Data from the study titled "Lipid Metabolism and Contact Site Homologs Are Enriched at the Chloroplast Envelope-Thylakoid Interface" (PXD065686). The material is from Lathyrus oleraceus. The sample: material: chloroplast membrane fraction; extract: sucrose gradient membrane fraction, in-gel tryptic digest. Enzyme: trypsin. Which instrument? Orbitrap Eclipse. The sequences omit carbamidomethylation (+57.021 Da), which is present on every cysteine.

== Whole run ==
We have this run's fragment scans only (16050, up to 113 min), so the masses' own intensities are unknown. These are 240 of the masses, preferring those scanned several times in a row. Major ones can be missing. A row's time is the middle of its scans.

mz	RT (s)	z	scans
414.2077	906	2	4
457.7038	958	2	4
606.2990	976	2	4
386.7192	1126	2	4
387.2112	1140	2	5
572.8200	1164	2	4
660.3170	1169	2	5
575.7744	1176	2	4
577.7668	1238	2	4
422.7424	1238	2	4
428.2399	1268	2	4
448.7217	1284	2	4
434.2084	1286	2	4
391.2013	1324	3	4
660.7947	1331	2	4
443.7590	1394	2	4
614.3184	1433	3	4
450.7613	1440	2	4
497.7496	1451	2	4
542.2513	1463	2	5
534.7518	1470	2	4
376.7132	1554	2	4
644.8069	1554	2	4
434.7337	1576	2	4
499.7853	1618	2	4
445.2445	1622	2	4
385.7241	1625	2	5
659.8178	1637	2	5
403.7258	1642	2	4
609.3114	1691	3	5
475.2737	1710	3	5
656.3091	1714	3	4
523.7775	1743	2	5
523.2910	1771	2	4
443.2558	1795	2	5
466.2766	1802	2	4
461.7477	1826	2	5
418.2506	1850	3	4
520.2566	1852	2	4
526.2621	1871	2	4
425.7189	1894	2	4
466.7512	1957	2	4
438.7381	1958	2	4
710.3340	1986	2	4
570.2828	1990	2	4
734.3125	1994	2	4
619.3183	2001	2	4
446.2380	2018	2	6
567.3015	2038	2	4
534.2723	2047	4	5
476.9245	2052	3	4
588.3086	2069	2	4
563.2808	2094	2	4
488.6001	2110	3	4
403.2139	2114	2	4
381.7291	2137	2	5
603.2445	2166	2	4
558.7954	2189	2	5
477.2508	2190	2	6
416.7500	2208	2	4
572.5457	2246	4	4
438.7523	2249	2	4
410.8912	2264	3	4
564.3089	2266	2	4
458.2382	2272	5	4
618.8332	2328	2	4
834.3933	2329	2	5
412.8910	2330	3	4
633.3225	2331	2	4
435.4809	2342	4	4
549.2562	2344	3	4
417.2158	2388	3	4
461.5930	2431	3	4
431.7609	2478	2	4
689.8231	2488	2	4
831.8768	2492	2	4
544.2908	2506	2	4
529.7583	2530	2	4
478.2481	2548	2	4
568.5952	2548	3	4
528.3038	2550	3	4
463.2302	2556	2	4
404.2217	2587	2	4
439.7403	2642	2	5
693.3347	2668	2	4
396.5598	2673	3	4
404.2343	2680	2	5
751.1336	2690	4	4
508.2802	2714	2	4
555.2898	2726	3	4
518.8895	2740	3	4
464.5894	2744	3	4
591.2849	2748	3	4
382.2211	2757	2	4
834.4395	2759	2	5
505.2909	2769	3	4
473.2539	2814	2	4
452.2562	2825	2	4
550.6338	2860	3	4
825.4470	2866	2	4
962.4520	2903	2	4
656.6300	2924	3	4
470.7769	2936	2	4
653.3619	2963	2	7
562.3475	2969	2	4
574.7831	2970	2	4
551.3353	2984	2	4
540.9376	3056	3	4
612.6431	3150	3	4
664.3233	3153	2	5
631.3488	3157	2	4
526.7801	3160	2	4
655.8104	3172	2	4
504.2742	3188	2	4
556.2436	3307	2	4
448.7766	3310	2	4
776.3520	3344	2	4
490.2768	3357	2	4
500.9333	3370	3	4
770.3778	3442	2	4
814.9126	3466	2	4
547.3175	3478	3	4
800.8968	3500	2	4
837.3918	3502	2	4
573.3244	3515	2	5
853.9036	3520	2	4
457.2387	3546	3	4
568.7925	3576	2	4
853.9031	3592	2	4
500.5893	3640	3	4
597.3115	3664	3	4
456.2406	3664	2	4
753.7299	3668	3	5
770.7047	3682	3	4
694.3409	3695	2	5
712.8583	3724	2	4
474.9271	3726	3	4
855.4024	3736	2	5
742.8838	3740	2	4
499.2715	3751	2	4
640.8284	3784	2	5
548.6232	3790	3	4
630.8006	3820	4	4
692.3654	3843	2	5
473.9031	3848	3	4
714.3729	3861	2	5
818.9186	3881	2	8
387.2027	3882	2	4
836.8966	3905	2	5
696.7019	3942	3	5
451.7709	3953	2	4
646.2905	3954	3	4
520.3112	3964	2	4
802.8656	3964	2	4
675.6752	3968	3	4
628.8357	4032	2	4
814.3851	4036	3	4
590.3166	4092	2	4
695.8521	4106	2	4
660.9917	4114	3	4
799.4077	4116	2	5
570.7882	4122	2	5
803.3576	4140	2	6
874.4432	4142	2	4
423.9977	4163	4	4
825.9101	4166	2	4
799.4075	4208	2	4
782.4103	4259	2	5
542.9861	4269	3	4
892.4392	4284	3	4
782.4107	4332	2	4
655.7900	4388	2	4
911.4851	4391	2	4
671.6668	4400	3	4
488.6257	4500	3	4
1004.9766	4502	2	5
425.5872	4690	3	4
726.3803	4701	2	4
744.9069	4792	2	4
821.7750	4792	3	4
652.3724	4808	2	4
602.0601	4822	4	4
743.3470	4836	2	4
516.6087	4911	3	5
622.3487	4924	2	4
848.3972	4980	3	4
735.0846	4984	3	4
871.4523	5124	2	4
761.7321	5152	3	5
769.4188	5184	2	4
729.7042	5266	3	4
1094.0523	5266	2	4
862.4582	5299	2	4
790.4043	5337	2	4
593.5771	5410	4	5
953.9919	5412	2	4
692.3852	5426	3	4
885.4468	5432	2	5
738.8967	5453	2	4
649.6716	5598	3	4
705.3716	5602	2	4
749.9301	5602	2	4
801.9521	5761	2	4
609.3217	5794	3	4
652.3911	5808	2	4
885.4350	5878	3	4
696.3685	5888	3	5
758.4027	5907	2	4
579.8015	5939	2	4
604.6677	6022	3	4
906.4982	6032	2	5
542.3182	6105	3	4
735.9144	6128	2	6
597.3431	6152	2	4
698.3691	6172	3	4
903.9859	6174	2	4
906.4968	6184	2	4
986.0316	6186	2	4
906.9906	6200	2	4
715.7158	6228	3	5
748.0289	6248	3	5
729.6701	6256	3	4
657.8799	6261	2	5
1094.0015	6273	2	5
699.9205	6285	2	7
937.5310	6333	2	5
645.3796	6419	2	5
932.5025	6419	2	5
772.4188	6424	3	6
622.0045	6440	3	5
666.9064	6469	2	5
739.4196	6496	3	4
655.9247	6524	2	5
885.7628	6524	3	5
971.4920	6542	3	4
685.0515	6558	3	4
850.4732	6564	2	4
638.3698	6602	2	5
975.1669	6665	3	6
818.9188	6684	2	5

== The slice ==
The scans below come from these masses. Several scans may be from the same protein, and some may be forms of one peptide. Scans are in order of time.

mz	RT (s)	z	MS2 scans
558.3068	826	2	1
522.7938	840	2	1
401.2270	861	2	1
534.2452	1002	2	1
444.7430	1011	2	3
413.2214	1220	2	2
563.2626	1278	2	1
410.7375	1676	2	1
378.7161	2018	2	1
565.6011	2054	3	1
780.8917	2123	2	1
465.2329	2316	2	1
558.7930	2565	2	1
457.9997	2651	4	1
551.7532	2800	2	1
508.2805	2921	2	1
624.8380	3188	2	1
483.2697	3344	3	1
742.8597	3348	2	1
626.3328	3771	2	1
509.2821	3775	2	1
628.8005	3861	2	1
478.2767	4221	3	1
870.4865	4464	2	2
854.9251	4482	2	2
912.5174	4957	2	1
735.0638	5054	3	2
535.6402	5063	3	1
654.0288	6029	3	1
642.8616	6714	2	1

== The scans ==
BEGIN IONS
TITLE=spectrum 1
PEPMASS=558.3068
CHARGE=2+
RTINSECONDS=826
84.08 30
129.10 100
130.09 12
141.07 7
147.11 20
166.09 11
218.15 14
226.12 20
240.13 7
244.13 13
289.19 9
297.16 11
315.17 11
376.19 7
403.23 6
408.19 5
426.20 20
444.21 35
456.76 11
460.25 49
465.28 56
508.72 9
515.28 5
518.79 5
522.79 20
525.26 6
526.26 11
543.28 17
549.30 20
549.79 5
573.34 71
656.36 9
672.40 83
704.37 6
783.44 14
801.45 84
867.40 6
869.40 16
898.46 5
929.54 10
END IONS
Candidate sequences: {"ADKEVLGNAAK": 0.99}
Protein: RuBisCO large subunit-binding protein subunit beta, chloroplastic (P08927)
Fragment ions: 147.11: y1; 218.15: y2; 289.19: y3; 403.23: y4; 460.25: y5; 573.34: y6; 672.40: y7; 801.45: y8; 929.54: y9; 465.28: y9^2; 522.79: y10^2; 315.17: b3; 444.21: b4; 543.28: b5; 656.36: b6; 898.46: b9; 129.10: y1-H2O; 130.09: y1-NH3; 783.44: y8-H2O; 456.76: y9-NH3^2; 297.16: b3-H2O; 426.20: b4-H2O; 525.26: b5-H2O; 515.28: a5; 549.30: precursor-H2O^2; 549.79: precursor-NH3^2; 244.13: DK internal; 84.08: imm K-NH3

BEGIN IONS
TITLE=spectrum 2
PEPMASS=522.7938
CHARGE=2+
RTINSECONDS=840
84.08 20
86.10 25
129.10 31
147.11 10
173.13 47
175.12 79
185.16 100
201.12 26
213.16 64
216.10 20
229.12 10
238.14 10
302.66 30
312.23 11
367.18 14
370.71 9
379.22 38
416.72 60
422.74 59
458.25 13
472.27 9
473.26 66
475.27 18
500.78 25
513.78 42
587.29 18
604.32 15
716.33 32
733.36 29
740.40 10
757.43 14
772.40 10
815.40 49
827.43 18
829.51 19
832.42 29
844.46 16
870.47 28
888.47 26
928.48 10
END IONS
Candidate sequences: {"VLVEEGSRR": 0.99}
Protein: Inactive ATP-dependent zinc metalloprotease FTSHI 3 (KIW84_011624, A0A9D5BFE7)
Fragment ions: 175.12: y1; 475.27: y4; 238.14: y4^2; 604.32: y5; 302.66: y5^2; 733.36: y6; 367.18: y6^2; 832.42: y7; 416.72: y7^2; 473.26: y8^2; 213.16: b2; 312.23: b3; 870.47: b8; 458.25: y4-NH3; 587.29: y5-NH3; 716.33: y6-NH3; 815.40: y7-NH3; 928.48: y8-NH3; 185.16: a2; 513.78: precursor-H2O^2; 201.12: VE-CO internal; 229.12: VE internal; 86.10: imm L/I

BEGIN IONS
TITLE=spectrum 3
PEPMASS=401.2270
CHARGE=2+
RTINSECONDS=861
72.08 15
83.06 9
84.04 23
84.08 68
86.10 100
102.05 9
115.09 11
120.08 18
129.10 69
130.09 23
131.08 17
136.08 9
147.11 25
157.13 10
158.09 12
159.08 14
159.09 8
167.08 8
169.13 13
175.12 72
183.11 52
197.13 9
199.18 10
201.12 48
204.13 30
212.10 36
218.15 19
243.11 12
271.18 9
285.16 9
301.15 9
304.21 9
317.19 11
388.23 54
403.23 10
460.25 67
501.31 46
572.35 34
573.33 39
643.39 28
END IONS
Compared with scan 1, this peptide measures about 314.16 Da lighter. Shared peaks include that scan's y1, y2, y4, y5 and y6.
Candidate sequences: {"EVLGNAAK": 0.99}
Protein: RuBisCO large subunit-binding protein subunit beta, chloroplastic (P08927)
Fragment ions: 147.11: y1; 218.15: y2; 403.23: y4; 460.25: y5; 573.33: y6; 129.10: y1-H2O; 130.09: y1-NH3; 271.18: y3-H2O; 102.05: a1; 201.12: a2; 243.11: GNA internal; 285.16: LGN internal; 72.08: imm V; 84.04: imm E-H2O; 84.08: imm K-NH3; 86.10: imm L/I

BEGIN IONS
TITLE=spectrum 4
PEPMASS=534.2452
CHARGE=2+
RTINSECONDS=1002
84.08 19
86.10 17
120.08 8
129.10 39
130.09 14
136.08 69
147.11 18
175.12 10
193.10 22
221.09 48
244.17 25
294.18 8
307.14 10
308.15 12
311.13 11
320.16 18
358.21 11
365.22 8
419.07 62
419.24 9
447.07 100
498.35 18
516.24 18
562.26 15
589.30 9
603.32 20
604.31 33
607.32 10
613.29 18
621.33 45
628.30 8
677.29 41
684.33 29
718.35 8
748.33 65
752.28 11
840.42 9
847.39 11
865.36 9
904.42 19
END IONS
Candidate sequences: {"YGVAN[Deamidated]GM[Oxidation]GPGK": 0.98}
Protein: Glyoxylate/succinic semialdehyde reductase 2 (KIW84_058050, A0A9D4X7U7)
Fragment ions: 147.11: y1; 358.21: y4; 562.26: y6; 677.29: y7; 748.33: y8; 847.39: y9; 904.42: y10; 221.09: b2; 320.16: b3; 129.10: y1-H2O; 130.09: y1-NH3; 613.29: y7-CH4SO; 684.33: y8-CH4SO; 840.42: y10-CH4SO; 193.10: a2; 84.08: imm K-NH3; 136.08: imm Y

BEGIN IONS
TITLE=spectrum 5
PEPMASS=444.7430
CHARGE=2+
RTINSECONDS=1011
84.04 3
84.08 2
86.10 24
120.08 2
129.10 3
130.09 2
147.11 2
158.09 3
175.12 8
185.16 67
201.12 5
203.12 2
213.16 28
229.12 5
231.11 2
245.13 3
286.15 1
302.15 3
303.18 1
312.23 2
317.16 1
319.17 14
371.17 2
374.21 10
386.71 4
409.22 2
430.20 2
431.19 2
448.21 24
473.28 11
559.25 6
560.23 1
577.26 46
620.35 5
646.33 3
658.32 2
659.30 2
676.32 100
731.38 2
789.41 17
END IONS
Compared with scan 2, this peptide measures about 156.10 Da lighter. The peaks in common include that scan's b2, b3 and y1. Moved by the same mass: that scan's y4 to 319.17 (y3 here), y5 to 448.21 (y4 here), y6 to 577.26 (y5 here), y7 to 676.32 (y6 here).
Candidate sequences: {"VLVEEGSR": 0.99}
Protein: Inactive ATP-dependent zinc metalloprotease FTSHI 3 (KIW84_011624, A0A9D5BFE7)
Fragment ions: 175.12: y1; 319.17: y3; 448.21: y4; 577.26: y5; 676.32: y6; 789.41: y7; 213.16: b2; 312.23: b3; 158.09: y1-NH3; 245.13: y2-NH3; 302.15: y3-NH3; 430.20: y4-H2O; 431.19: y4-NH3; 559.25: y5-H2O; 560.23: y5-NH3; 658.32: y6-H2O; 659.30: y6-NH3; 185.16: a2; 201.12: VE-CO internal; 229.12: VE internal; 84.04: imm E-H2O; 86.10: imm L/I

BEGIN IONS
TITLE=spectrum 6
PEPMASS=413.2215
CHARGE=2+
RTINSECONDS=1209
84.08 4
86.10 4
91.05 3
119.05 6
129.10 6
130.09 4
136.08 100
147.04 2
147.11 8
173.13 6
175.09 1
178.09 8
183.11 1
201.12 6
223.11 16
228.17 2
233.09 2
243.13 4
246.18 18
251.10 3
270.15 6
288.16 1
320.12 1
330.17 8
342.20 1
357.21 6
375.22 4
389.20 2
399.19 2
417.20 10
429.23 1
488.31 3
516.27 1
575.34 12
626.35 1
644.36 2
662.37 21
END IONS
Candidate sequences: {"YSSLEVK": 0.99}
Protein: ABC transporter I member 11 (KIW84_035469, A0A9D4Y1D5)
Fragment ions: 147.11: y1; 246.18: y2; 375.22: y3; 488.31: y4; 575.34: y5; 662.37: y6; 251.10: b2; 129.10: y1-H2O; 130.09: y1-NH3; 228.17: y2-H2O; 357.21: y3-H2O; 644.36: y6-H2O; 233.09: b2-H2O; 320.12: b3-H2O; 223.11: a2; 173.13: SL-CO internal; 183.11: SL-H2O internal; 201.12: SL internal; 243.13: LE internal; 270.15: SSL-H2O internal; 288.16: SSL internal; 330.17: SLE internal; 342.20: LEV internal; 417.20: SSLE internal; 429.23: SLEV internal; 84.08: imm K-NH3; 86.10: imm L/I; 136.08: imm Y

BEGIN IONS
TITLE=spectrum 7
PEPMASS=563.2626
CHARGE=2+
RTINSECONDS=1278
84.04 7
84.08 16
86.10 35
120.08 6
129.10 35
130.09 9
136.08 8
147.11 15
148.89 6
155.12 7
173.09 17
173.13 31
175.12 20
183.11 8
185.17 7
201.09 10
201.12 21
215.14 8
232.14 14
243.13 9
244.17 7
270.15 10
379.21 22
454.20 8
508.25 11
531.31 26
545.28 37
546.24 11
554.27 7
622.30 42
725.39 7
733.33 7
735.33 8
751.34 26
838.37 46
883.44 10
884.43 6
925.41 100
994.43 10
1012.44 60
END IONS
Candidate sequences: {"LSSSENEFGR": 0.99}
Protein: ATP-grasp domain-containing protein (KIW84_034043, A0A9D4Y2F6)
Fragment ions: 175.12: y1; 232.14: y2; 379.21: y3; 508.25: y4; 622.30: y5; 751.34: y6; 838.37: y7; 925.41: y8; 1012.44: y9; 201.12: b2; 733.33: y6-H2O; 454.20: y8-H2O^2; 994.43: y9-H2O; 183.11: b2-H2O; 270.15: b3-H2O; 173.13: a2; 84.04: imm E-H2O; 86.10: imm L/I; 120.08: imm F

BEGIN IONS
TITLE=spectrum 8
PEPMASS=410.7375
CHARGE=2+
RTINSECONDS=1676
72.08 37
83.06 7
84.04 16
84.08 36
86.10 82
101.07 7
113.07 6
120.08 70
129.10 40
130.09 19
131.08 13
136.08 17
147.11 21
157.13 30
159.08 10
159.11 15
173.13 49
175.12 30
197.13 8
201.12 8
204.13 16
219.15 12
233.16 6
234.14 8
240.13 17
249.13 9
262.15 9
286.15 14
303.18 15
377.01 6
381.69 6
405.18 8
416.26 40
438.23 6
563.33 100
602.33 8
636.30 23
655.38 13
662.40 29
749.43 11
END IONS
Candidate sequences: {"ASVFIQR": 0.99}
Protein: 3'(2'),5'-bisphosphate nucleotidase (KIW84_015542, A0A9D5BRF8)
Fragment ions: 175.12: y1; 303.18: y2; 416.26: y3; 563.33: y4; 662.40: y5; 749.43: y6; 159.08: b2; 286.15: y2-NH3; 240.13: b3-H2O; 131.08: a2; 72.08: imm V; 84.04: imm Q-NH3; 86.10: imm L/I; 101.07: imm Q; 120.08: imm F

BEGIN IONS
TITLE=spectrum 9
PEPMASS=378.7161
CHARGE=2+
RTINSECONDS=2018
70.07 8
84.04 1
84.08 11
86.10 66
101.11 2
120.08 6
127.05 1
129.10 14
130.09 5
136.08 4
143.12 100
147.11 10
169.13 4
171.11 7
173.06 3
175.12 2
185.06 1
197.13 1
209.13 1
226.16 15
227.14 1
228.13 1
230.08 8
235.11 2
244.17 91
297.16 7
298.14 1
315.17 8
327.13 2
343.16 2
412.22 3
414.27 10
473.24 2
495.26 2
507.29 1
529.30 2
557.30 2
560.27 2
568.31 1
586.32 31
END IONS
Candidate sequences: {"GLGDGLPK": 0.99}
Protein: Mitochondrial phosphate carrier protein 3 (KIW84_033143, A0A9D5AZK3)
Fragment ions: 147.11: y1; 244.17: y2; 414.27: y4; 529.30: y5; 586.32: y6; 171.11: b2; 228.13: b3; 343.16: b4; 129.10: y1-H2O; 130.09: y1-NH3; 226.16: y2-H2O; 227.14: y2-NH3; 568.31: y6-H2O; 495.26: b6-H2O; 143.12: a2; 315.17: a4; 173.06: GD internal; 230.08: GDG internal; 70.07: imm P; 84.08: imm K-NH3; 86.10: imm L/I; 101.11: imm K

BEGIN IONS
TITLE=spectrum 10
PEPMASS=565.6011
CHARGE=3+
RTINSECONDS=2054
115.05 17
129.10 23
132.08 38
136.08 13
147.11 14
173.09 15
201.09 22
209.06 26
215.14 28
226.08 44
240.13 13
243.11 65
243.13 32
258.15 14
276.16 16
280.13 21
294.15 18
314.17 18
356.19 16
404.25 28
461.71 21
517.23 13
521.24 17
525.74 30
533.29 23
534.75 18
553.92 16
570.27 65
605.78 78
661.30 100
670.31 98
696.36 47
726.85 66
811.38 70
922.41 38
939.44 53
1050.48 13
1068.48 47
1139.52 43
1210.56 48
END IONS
Candidate sequences: {"NQIEAAEQDYEKEK": 0.99}
Protein: a variant or close relative of RuBisCO large subunit-binding protein subunit beta, chloroplastic (P08927)
Fragment ions: 147.11: y1; 276.16: y2; 404.25: y3; 533.29: y4; 696.36: y5; 811.38: y6; 939.44: y7; 1068.48: y8; 534.75: y8^2; 1139.52: y9; 570.27: y9^2; 1210.56: y10; 605.78: y10^2; 670.31: y11^2; 726.85: y12^2; 243.11: b2; 356.19: b3; 129.10: y1-H2O; 258.15: y2-H2O; 922.41: y7-NH3; 461.71: y7-NH3^2; 1050.48: y8-H2O; 525.74: y8-H2O^2; 661.30: y11-H2O^2; 226.08: b2-NH3; 173.09: EA-CO internal; 201.09: EA internal; 215.14: IE-CO internal; 243.13: IE internal; 314.17: IEA internal; 136.08: imm Y

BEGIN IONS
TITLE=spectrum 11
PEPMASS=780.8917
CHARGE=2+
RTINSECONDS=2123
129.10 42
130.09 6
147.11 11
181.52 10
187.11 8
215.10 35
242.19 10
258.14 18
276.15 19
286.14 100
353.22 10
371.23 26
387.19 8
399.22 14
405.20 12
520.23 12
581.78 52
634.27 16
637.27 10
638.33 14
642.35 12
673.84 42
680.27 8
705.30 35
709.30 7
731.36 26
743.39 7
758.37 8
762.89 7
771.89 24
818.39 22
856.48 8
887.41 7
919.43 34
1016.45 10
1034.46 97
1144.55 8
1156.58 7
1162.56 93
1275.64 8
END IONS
Candidate sequences: {"VDAIKDTLANDEEK": 0.99}
Protein: RuBisCO large subunit-binding protein subunit beta, chloroplastic (P08927)
Fragment ions: 147.11: y1; 276.15: y2; 405.20: y3; 520.23: y4; 634.27: y5; 705.30: y6; 818.39: y7; 919.43: y8; 1034.46: y9; 1162.56: y10; 581.78: y10^2; 1275.64: y11; 638.33: y11^2; 673.84: y12^2; 731.36: y13^2; 215.10: b2; 286.14: b3; 399.22: b4; 642.35: b6; 743.39: b7; 856.48: b8; 1156.58: b11; 129.10: y1-H2O; 130.09: y1-NH3; 387.19: y3-H2O; 1016.45: y9-H2O; 1144.55: y10-H2O; 187.11: a2; 258.14: a3; 371.23: a4; 771.89: precursor-H2O^2; 242.19: IK internal

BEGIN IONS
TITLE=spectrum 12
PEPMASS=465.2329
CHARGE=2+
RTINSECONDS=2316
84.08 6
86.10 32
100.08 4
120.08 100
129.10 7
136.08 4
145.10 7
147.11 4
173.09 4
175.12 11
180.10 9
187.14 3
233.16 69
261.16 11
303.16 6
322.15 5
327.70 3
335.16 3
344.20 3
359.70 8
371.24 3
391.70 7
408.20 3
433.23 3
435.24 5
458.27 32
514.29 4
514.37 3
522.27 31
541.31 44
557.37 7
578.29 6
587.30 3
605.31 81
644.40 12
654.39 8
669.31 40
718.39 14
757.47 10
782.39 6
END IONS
Candidate sequences: {"FLM[Oxidation]SLM[Oxidation]R": 0.99}
Protein: Inactive ATP-dependent zinc metalloprotease FTSHI 3 (KIW84_011624, A0A9D5BFE7)
Fragment ions: 175.12: y1; 322.15: y2; 435.24: y3; 522.27: y4; 669.31: y5; 335.16: y5^2; 782.39: y6; 391.70: y6^2; 261.16: b2; 408.20: b3; 371.24: y3-CH4SO; 458.27: y4-CH4SO; 605.31: y5-CH4SO; 303.16: y5-CH4SO^2; 718.39: y6-CH4SO; 359.70: y6-CH4SO^2; 344.20: b3-CH4SO; 233.16: a2; 433.23: precursor-CH4SO^2; 86.10: imm L/I; 120.08: imm F

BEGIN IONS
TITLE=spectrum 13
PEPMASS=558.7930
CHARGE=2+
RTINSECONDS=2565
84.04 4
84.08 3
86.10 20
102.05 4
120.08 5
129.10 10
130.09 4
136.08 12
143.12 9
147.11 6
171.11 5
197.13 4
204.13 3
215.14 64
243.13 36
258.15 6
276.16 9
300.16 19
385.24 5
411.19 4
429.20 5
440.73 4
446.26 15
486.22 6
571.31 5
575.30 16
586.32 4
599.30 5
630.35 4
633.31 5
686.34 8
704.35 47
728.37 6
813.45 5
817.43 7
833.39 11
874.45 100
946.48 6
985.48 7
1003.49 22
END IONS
Candidate sequences: {"LEGIEEGIEK": 0.99}
Protein: Uncharacterized protein (KIW84_024188, A0A9D5B7F3)
Fragment ions: 147.11: y1; 276.16: y2; 446.26: y4; 575.30: y5; 704.35: y6; 817.43: y7; 874.45: y8; 1003.49: y9; 243.13: b2; 300.16: b3; 129.10: y1-H2O; 130.09: y1-NH3; 258.15: y2-H2O; 686.34: y6-H2O; 985.48: y9-H2O; 215.14: a2; 143.12: GI-CO internal; 171.11: GI internal; 429.20: EGIE internal; 84.04: imm E-H2O; 84.08: imm K-NH3; 86.10: imm L/I; 102.05: imm E

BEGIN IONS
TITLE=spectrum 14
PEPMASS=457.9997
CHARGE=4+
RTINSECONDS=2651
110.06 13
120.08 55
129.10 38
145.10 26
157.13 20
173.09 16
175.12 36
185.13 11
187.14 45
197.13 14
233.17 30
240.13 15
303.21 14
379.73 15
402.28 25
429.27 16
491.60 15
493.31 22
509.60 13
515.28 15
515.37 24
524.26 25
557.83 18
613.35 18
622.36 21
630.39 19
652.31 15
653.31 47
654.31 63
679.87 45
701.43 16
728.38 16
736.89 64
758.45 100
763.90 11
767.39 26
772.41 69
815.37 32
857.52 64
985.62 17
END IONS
Candidate sequences: {"ATLANDEEKVGADIVKR": 0.99}
Protein: a variant or close relative of RuBisCO large subunit-binding protein subunit beta, chloroplastic (P08927)
Fragment ions: 175.12: y1; 303.21: y2; 402.28: y3; 515.37: y4; 630.39: y5; 701.43: y6; 758.45: y7; 379.73: y7^2; 857.52: y8; 429.27: y8^2; 985.62: y9; 493.31: y9^2; 557.83: y10^2; 622.36: y11^2; 679.87: y12^2; 736.89: y13^2; 491.60: y13^3; 772.41: y14^2; 515.28: y14^3; 173.09: b2; 613.35: y11-H2O^2; 728.38: y13-NH3^2; 145.10: a2; 157.13: LA-CO internal; 185.13: LA internal

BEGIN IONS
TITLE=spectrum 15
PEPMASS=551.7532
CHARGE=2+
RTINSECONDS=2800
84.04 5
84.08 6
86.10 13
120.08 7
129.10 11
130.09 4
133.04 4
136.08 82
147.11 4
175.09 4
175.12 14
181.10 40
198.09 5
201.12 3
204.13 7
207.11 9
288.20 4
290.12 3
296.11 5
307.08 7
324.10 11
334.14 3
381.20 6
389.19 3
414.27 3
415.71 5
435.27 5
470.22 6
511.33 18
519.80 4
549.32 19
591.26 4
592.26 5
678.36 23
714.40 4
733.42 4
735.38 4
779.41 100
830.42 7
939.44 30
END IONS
Candidate sequences: {"YCTENFLR": 0.99}
Protein: NmrA-like domain-containing protein (KIW84_050015, A0A9D4WIR4)
Fragment ions: 175.12: y1; 288.20: y2; 435.27: y3; 549.32: y4; 678.36: y5; 779.41: y6; 939.44: y7; 470.22: y7^2; 324.10: b2; 381.20: y6-H2O^2; 296.11: a2; 84.04: imm E-H2O; 86.10: imm L/I; 120.08: imm F; 133.04: imm C(cam); 136.08: imm Y

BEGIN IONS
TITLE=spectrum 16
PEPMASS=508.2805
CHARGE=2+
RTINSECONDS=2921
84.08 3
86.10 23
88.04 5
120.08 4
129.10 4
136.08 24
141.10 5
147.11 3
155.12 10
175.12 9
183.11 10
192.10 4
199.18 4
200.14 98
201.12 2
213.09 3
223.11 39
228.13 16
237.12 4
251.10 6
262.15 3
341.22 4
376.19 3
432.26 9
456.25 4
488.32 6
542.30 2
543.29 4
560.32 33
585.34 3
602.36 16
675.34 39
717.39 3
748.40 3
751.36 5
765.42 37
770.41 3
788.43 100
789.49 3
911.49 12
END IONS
Candidate sequences: {"NILDQGLSR": 0.99}
Protein: phytol kinase (KIW84_064728, A0A9D4WB25)
Fragment ions: 175.12: y1; 262.15: y2; 432.26: y4; 560.32: y5; 675.34: y6; 788.43: y7; 228.13: b2; 341.22: b3; 542.30: y5-H2O; 543.29: y5-NH3; 770.41: y7-H2O; 200.14: a2; 183.11: LS-H2O internal; 201.12: LS internal; 86.10: imm L/I; 88.04: imm D

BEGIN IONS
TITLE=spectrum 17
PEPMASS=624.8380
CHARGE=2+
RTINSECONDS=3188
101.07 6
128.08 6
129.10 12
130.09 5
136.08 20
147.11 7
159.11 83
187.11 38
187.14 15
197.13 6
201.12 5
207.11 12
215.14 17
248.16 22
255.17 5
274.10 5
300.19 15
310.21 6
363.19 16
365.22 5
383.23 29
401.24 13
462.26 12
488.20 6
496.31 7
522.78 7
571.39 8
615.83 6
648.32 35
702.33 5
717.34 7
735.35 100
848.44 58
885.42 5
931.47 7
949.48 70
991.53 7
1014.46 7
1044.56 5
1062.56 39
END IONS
Candidate sequences: {"SVLTISGEVDTK": 0.99}
Protein: Voltage-dependent anion-selective channel protein 2 (KIW84_025012, A0A9D4YH14)
Fragment ions: 147.11: y1; 248.16: y2; 363.19: y3; 462.26: y4; 648.32: y6; 735.35: y7; 848.44: y8; 949.48: y9; 1062.56: y10; 187.11: b2; 300.19: b3; 401.24: b4; 129.10: y1-H2O; 130.09: y1-NH3; 717.34: y7-H2O; 931.47: y9-H2O; 1044.56: y10-H2O; 522.78: y10-H2O^2; 383.23: b4-H2O; 496.31: b5-H2O; 159.11: a2; 615.83: precursor-H2O^2; 187.14: LT-CO internal; 197.13: LT-H2O internal; 201.12: IS internal; 215.14: LT internal; 274.10: SGE internal

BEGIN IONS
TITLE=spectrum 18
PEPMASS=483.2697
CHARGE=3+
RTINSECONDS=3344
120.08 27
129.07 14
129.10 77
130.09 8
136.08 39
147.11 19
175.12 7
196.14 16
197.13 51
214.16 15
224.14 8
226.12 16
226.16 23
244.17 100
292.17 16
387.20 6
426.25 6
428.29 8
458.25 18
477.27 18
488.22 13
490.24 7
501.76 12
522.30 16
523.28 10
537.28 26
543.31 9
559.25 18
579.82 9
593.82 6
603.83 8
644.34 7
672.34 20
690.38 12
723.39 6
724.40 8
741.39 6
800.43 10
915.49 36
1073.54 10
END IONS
Candidate sequences: {"QIYKPQFDAIPK": 0.99}
Protein: 16S rRNA processing protein RimM (KIW84_071706, A0A9D4ZU32)
Fragment ions: 147.11: y1; 244.17: y2; 428.29: y4; 543.31: y5; 690.38: y6; 915.49: y8; 458.25: y8^2; 522.30: y9^2; 603.83: y10^2; 129.10: y1-H2O; 130.09: y1-NH3; 226.16: y2-H2O; 800.43: y7-H2O; 224.14: b2-H2O; 387.20: b3-H2O; 741.39: b6-NH3; 501.76: b8-H2O^2; 1073.54: b9-H2O; 537.28: b9-H2O^2; 593.82: b10-H2O^2; 214.16: a2; 477.27: precursor-H2O^3; 226.12: PQ internal; 292.17: YK internal; 488.22: PQFD internal; 559.25: PQFDA internal; 672.34: PQFDAI internal; 120.08: imm F; 136.08: imm Y

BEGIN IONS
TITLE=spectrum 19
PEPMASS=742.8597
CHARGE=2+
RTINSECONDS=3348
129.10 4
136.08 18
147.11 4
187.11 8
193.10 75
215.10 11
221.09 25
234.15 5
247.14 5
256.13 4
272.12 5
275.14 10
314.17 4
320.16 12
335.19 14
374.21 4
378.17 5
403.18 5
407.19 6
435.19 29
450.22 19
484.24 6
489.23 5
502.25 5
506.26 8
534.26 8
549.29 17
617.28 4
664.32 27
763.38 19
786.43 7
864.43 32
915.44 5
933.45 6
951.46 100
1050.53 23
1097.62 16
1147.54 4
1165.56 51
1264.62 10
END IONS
Candidate sequences: {"GYVDVSTVDVDTSK": 0.99}
Protein: Glyoxylate/succinic semialdehyde reductase 2 (KIW84_058050, A0A9D4X7U7)
Fragment ions: 147.11: y1; 234.15: y2; 335.19: y3; 450.22: y4; 549.29: y5; 664.32: y6; 763.38: y7; 864.43: y8; 951.46: y9; 1050.53: y10; 1165.56: y11; 1264.62: y12; 221.09: b2; 320.16: b3; 435.19: b4; 534.26: b5; 129.10: y1-H2O; 933.45: y9-H2O; 1147.54: y11-H2O; 193.10: a2; 407.19: a4; 506.26: a5; 187.11: VS internal; 215.10: VD internal; 314.17: VDV internal; 378.17: YVD internal; 403.18: DVST internal; 136.08: imm Y

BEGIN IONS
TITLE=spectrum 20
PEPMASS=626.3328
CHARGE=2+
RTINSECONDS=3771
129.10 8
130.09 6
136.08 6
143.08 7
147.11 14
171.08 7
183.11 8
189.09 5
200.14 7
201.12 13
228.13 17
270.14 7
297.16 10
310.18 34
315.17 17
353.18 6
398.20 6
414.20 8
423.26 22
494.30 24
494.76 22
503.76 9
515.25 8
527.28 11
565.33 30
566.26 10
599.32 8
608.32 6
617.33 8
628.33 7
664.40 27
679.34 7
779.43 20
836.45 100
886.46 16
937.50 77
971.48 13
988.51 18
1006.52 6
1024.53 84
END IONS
Candidate sequences: {"GGLSTGDVAALYK": 0.99}
Protein: Voltage-dependent anion-selective channel protein 2 (KIW84_025012, A0A9D4YH14)
Fragment ions: 147.11: y1; 310.18: y2; 423.26: y3; 494.30: y4; 565.33: y5; 664.40: y6; 779.43: y7; 836.45: y8; 937.50: y9; 1024.53: y10; 228.13: b3; 315.17: b4; 129.10: y1-H2O; 130.09: y1-NH3; 1006.52: y10-H2O; 503.76: y10-H2O^2; 297.16: b4-H2O; 398.20: b5-H2O; 200.14: a3; 617.33: precursor-H2O^2; 143.08: AA internal; 171.08: ST-H2O internal; 183.11: LS-H2O internal; 189.09: ST internal; 201.12: LS internal; 136.08: imm Y

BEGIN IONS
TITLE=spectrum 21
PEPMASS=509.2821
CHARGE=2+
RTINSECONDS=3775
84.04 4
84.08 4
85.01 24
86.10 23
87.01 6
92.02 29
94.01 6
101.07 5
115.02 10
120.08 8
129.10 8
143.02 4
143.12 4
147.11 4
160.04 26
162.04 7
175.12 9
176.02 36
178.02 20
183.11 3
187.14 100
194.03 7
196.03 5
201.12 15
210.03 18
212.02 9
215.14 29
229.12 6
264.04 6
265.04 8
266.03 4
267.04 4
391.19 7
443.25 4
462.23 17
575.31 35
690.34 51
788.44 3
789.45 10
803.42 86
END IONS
Candidate sequences: {"TLLDLASER": 0.99}
Protein: ATP-grasp domain-containing protein (KIW84_034043, A0A9D4Y2F6)
Fragment ions: 175.12: y1; 391.19: y3; 462.23: y4; 575.31: y5; 690.34: y6; 803.42: y7; 215.14: b2; 443.25: b4; 187.14: a2; 201.12: LD-CO internal; 229.12: LD internal; 84.04: imm E-H2O; 86.10: imm L/I

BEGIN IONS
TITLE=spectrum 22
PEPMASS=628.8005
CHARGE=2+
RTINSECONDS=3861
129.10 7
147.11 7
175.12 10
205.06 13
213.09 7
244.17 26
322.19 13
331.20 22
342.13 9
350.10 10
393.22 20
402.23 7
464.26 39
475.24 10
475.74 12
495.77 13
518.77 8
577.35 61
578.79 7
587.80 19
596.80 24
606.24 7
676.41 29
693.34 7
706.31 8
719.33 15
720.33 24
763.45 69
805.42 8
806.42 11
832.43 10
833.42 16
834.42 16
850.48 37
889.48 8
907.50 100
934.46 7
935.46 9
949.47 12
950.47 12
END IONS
Candidate sequences: {"SDM[Oxidation]GSSVLAAFR": 0.99}
Protein: Uncharacterized protein (KIW84_053784, A0A9D5AH90)
Fragment ions: 175.12: y1; 322.19: y2; 393.22: y3; 464.26: y4; 577.35: y5; 676.41: y6; 763.45: y7; 850.48: y8; 907.50: y9; 350.10: b3; 518.77: y10-H2O^2; 596.80: precursor-CH4SO^2; 205.06: M[Oxidation]G internal

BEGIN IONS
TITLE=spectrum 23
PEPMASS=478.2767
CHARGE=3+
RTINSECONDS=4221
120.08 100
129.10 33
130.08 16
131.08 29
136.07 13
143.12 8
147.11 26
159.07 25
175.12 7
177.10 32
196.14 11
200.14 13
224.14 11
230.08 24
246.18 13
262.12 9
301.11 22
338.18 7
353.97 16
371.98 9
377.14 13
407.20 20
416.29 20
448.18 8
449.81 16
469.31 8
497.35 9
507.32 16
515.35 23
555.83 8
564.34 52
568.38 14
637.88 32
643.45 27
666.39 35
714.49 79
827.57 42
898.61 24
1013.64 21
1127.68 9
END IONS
Candidate sequences: {"TGFNDAIAKVGLVK": 0.99}
Protein: Triose phosphate/phosphate translocator, chloroplastic (P21727)
Fragment ions: 147.11: y1; 246.18: y2; 416.29: y4; 515.35: y5; 643.45: y6; 714.49: y7; 827.57: y8; 898.61: y9; 449.81: y9^2; 1013.64: y10; 507.32: y10^2; 1127.68: y11; 564.34: y11^2; 637.88: y12^2; 666.39: y13^2; 159.07: b2; 129.10: y1-H2O; 130.08: y1-NH3; 555.83: y11-NH3^2; 131.08: a2; 200.14: AK internal; 230.08: ND internal; 262.12: FN internal; 301.11: NDA internal; 377.14: FND internal; 448.18: FNDA internal; 120.08: imm F

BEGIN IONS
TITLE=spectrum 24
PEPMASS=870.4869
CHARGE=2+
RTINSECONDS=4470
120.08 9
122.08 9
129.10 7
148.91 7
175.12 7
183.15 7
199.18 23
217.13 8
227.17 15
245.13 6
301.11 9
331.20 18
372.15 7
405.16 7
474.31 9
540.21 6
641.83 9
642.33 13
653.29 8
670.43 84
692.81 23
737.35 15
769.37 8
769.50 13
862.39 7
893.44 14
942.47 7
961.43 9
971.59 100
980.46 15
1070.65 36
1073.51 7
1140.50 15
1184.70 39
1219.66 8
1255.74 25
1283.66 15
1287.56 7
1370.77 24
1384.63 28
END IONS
Candidate sequences: {"LAGQDANVTTVPVSVLR": 0.99}
Protein: NmrA-like domain-containing protein (KIW84_050015, A0A9D4WIR4)
Fragment ions: 175.12: y1; 474.31: y4; 670.43: y6; 769.50: y7; 971.59: y9; 1070.65: y10; 1184.70: y11; 1255.74: y12; 1370.77: y13; 653.29: b7-NH3; 301.11: GQD internal; 372.15: AGQD internal

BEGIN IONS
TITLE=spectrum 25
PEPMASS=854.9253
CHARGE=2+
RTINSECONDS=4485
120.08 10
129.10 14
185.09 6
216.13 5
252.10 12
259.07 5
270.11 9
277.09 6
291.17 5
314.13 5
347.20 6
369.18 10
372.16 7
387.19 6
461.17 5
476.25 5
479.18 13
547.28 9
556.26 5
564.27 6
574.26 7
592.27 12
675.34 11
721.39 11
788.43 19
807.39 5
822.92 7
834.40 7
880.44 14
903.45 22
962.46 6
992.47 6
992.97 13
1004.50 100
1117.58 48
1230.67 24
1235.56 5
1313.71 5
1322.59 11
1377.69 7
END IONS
Candidate sequences: {"TTEM[Oxidation]LITDLQAETAR": 0.99}
Protein: DUF220 domain-containing protein (KIW84_043673, A0A9D4XIY8)
Fragment ions: 347.20: y3; 476.25: y4; 547.28: y5; 675.34: y6; 788.43: y7; 903.45: y8; 1004.50: y9; 1117.58: y10; 1230.67: y11; 1377.69: y12; 479.18: b4; 592.27: b5; 1313.71: y12-CH4SO; 185.09: b2-H2O; 314.13: b3-H2O; 461.17: b4-H2O; 574.26: b5-H2O; 564.27: a5; 822.92: precursor-CH4SO^2; 259.07: EM[Oxidation]-H2O internal; 277.09: EM[Oxidation] internal

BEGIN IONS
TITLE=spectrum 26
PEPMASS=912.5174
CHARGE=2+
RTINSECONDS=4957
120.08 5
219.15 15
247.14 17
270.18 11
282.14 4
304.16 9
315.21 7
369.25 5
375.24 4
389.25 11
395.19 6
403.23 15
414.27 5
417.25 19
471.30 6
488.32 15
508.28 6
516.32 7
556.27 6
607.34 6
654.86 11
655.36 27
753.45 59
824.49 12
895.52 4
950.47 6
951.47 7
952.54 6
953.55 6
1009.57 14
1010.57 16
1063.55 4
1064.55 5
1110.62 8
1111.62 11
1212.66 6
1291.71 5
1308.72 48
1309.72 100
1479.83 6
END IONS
Candidate sequences: {"VFVGLPTTGGAAPPAEIVK": 0.99}
Protein: Mitochondrial phosphate carrier protein 3 (KIW84_033143, A0A9D5AZK3)
Fragment ions: 753.45: y7; 824.49: y8; 895.52: y9; 952.54: y10; 1009.57: y11; 1110.62: y12; 1308.72: y14; 654.86: y14^2; 247.14: b2; 403.23: b4; 516.32: b5; 219.15: a2; 375.24: a4; 488.32: a5; 270.18: VGL internal; 304.16: FVG internal; 395.19: PPAE internal; 417.25: FVGL internal; 508.28: PPAEI internal; 607.34: PPAEIV internal; 120.08: imm F; 953.55: y10 13C; 1010.57: y11 13C

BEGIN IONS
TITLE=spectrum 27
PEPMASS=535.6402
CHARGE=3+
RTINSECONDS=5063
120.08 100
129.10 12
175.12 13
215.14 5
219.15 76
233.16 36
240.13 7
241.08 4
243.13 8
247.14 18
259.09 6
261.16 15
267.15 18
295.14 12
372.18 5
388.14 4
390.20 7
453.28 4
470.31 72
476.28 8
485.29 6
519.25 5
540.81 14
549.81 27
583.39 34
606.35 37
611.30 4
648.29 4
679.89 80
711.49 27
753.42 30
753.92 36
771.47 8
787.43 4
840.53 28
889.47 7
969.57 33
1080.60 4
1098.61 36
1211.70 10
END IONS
Candidate sequences: {"VFFLEEEKLPVVR": 0.99}
Protein: 16S rRNA processing protein RimM (KIW84_071706, A0A9D4ZU32)
Fragment ions: 175.12: y1; 470.31: y4; 583.39: y5; 711.49: y6; 840.53: y7; 969.57: y8; 485.29: y8^2; 1098.61: y9; 549.81: y9^2; 1211.70: y10; 606.35: y10^2; 679.89: y11^2; 753.42: y12^2; 247.14: b2; 453.28: y4-NH3; 476.28: y8-H2O^2; 1080.60: y9-H2O; 540.81: y9-H2O^2; 219.15: a2; 215.14: LE-CO internal; 233.16: FL-CO internal; 241.08: EE-H2O internal; 243.13: LE internal; 259.09: EE internal; 261.16: FL internal; 267.15: FF-CO internal; 295.14: FF internal; 372.18: LEE internal; 388.14: EEE internal; 390.20: FLE internal; 519.25: FLEE internal; 120.08: imm F; 753.92: y12^2 13C

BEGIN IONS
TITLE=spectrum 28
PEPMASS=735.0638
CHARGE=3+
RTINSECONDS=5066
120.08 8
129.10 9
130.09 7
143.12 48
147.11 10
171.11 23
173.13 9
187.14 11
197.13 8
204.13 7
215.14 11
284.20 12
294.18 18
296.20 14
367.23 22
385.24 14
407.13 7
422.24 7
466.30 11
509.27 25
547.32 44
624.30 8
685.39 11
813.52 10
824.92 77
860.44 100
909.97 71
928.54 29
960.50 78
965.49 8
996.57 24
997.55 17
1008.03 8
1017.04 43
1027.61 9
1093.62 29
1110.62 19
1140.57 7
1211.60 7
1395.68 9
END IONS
Candidate sequences: {"AVLTVAPRPPEFTSLDSGAFK": 0.99}
Protein: Single-stranded DNA-binding protein why1 (KIW84_023628, A0A9D4YHY6)
Fragment ions: 147.11: y1; 294.18: y2; 422.24: y4; 509.27: y5; 624.30: y6; 1395.68: y13; 824.92: y15^2; 860.44: y16^2; 909.97: y17^2; 960.50: y18^2; 1017.04: y19^2; 171.11: b2; 284.20: b3; 385.24: b4; 129.10: y1-H2O; 130.09: y1-NH3; 1008.03: y19-H2O^2; 367.23: b4-H2O; 466.30: b5-H2O; 143.12: a2; 187.14: LT-CO internal; 197.13: LT-H2O internal; 215.14: LT internal; 120.08: imm F

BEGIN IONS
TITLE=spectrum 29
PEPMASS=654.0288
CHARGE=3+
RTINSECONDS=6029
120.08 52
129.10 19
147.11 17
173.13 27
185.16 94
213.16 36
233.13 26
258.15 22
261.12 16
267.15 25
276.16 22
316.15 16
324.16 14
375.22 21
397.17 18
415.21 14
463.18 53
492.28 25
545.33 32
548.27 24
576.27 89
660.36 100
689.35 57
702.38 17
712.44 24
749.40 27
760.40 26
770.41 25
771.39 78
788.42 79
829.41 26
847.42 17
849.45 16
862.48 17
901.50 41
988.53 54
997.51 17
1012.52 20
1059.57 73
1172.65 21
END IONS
Candidate sequences: {"IVPYSDLIASLQN[Deamidated]GIVEK": 0.99}
Protein: Inactive ATP-dependent zinc metalloprotease FTSHI 3 (KIW84_011624, A0A9D5BFE7)
Fragment ions: 147.11: y1; 276.16: y2; 375.22: y3; 545.33: y5; 660.36: y6; 988.53: y9; 213.16: b2; 788.42: b7; 901.50: b8; 1059.57: b10; 1172.65: b11; 129.10: y1-H2O; 258.15: y2-H2O; 771.39: y7-NH3; 770.41: b7-H2O; 185.16: a2; 233.13: PY-CO internal; 261.12: PY internal; 316.15: SDL internal; 463.18: PYSD internal; 576.27: PYSDL internal; 689.35: PYSDLI internal

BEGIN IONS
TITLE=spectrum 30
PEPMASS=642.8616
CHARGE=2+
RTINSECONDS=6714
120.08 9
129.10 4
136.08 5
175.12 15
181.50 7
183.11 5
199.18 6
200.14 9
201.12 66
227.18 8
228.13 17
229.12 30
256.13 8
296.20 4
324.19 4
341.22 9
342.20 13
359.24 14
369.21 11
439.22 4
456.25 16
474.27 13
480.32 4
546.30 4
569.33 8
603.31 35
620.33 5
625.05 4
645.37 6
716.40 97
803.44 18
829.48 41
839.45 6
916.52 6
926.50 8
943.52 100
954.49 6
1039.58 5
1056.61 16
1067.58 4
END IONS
Candidate sequences: {"DLINILEDAIR": 0.99}
Protein: RuBisCO large subunit-binding protein subunit beta, chloroplastic (P08927)
Fragment ions: 175.12: y1; 359.24: y3; 474.27: y4; 603.31: y5; 716.40: y6; 829.48: y7; 943.52: y8; 1056.61: y9; 229.12: b2; 342.20: b3; 456.25: b4; 569.33: b5; 926.50: y8-NH3; 1039.58: y9-NH3; 324.19: b3-H2O; 439.22: b4-NH3; 201.12: a2; 199.18: LI-CO internal; 200.14: IN-CO internal; 227.18: LI internal; 228.13: IN internal; 341.22: LIN internal

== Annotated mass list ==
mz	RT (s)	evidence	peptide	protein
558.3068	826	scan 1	ADKEVLGNAAK	RuBisCO large subunit-binding protein subunit beta, chloroplastic (P08927)
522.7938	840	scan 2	VLVEEGSRR	Inactive ATP-dependent zinc metalloprotease FTSHI 3 (A0A9D5BFE7)
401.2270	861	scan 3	EVLGNAAK	RuBisCO large subunit-binding protein subunit beta, chloroplastic (P08927)
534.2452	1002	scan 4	YGVAN[Deamidated]GM[Oxidation]GPGK	Glyoxylate/succinic semialdehyde reductase 2 (A0A9D4X7U7)
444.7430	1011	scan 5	VLVEEGSR	Inactive ATP-dependent zinc metalloprotease FTSHI 3 (A0A9D5BFE7)
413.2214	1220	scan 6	YSSLEVK	ABC transporter I member 11 (A0A9D4Y1D5)
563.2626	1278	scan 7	LSSSENEFGR	ATP-grasp domain-containing protein (A0A9D4Y2F6)
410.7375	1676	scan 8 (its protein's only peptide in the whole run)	ASVFIQR	3'(2'),5'-bisphosphate nucleotidase (A0A9D5BRF8) (rests on one peptide)
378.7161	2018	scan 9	GLGDGLPK	Mitochondrial phosphate carrier protein 3 (A0A9D5AZK3)
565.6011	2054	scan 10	NQIEAAEQDYEKEK	a variant or close relative of RuBisCO large subunit-binding protein subunit beta, chloroplastic (P08927)
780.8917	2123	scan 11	VDAIKDTLANDEEK	RuBisCO large subunit-binding protein subunit beta, chloroplastic (P08927)
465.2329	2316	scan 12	FLM[Oxidation]SLM[Oxidation]R	Inactive ATP-dependent zinc metalloprotease FTSHI 3 (A0A9D5BFE7)
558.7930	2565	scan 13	LEGIEEGIEK	Uncharacterized protein (A0A9D5B7F3)
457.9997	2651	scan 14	ATLANDEEKVGADIVKR	a variant or close relative of RuBisCO large subunit-binding protein subunit beta, chloroplastic (P08927)
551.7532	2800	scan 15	YCTENFLR	NmrA-like domain-containing protein (A0A9D4WIR4)
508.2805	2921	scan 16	NILDQGLSR	phytol kinase (A0A9D4WB25)
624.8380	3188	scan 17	SVLTISGEVDTK	Voltage-dependent anion-selective channel protein 2 (A0A9D4YH14)
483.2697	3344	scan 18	QIYKPQFDAIPK	16S rRNA processing protein RimM (A0A9D4ZU32)
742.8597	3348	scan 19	GYVDVSTVDVDTSK	Glyoxylate/succinic semialdehyde reductase 2 (A0A9D4X7U7)
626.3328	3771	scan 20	GGLSTGDVAALYK	Voltage-dependent anion-selective channel protein 2 (A0A9D4YH14)
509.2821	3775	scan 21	TLLDLASER	ATP-grasp domain-containing protein (A0A9D4Y2F6)
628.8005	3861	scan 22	SDM[Oxidation]GSSVLAAFR	Uncharacterized protein (A0A9D5AH90)
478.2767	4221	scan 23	TGFNDAIAKVGLVK	Triose phosphate/phosphate translocator, chloroplastic (P21727)
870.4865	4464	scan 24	LAGQDANVTTVPVSVLR	NmrA-like domain-containing protein (A0A9D4WIR4)
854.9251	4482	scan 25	TTEM[Oxidation]LITDLQAETAR	DUF220 domain-containing protein (A0A9D4XIY8)
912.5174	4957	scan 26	VFVGLPTTGGAAPPAEIVK	Mitochondrial phosphate carrier protein 3 (A0A9D5AZK3)
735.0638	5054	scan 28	AVLTVAPRPPEFTSLDSGAFK	Single-stranded DNA-binding protein why1 (A0A9D4YHY6)
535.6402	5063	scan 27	VFFLEEEKLPVVR	16S rRNA processing protein RimM (A0A9D4ZU32)
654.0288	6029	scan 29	IVPYSDLIASLQN[Deamidated]GIVEK	Inactive ATP-dependent zinc metalloprotease FTSHI 3 (A0A9D5BFE7)
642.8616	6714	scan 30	DLINILEDAIR	RuBisCO large subunit-binding protein subunit beta, chloroplastic (P08927)

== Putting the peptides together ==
- Scans 1, 3, 10, 11, 14 and 30: 6 peptides of RuBisCO large subunit-binding protein subunit beta, chloroplastic (P08927) or of its close relatives.
- Scans 2, 5, 12 and 29: 4 peptides of Inactive ATP-dependent zinc metalloprotease FTSHI 3 (KIW84_011624, A0A9D5BFE7). These scans cover residues 180-206 and 286-292 of its 643 residues.
- Scans 4 and 19: 2 peptides of Glyoxylate/succinic semialdehyde reductase 2 (KIW84_058050, A0A9D4X7U7). These scans cover residues 131-155 of its 347 residues.
- Scans 7 and 21: 2 peptides of ATP-grasp domain-containing protein (KIW84_034043, A0A9D4Y2F6). These scans cover residues 399-408 and 941-949 of its 951 residues.
- Scans 9 and 26: 2 peptides of Mitochondrial phosphate carrier protein 3 (KIW84_033143, A0A9D5AZK3). These scans cover residues 206-213 and 346-364 of its 365 residues.
- Scans 15 and 24: 2 peptides of NmrA-like domain-containing protein (KIW84_050015, A0A9D4WIR4). These scans cover residues 198-205 and 292-308 of its 389 residues.
- Scans 17 and 20: 2 peptides of Voltage-dependent anion-selective channel protein 2 (KIW84_025012, A0A9D4YH14). These scans cover residues 81-93 and 281-292 of its 308 residues.
- Scans 18 and 27: 2 peptides of 16S rRNA processing protein RimM (KIW84_071706, A0A9D4ZU32). These scans cover residues 555-567 and 674-685 of its 733 residues.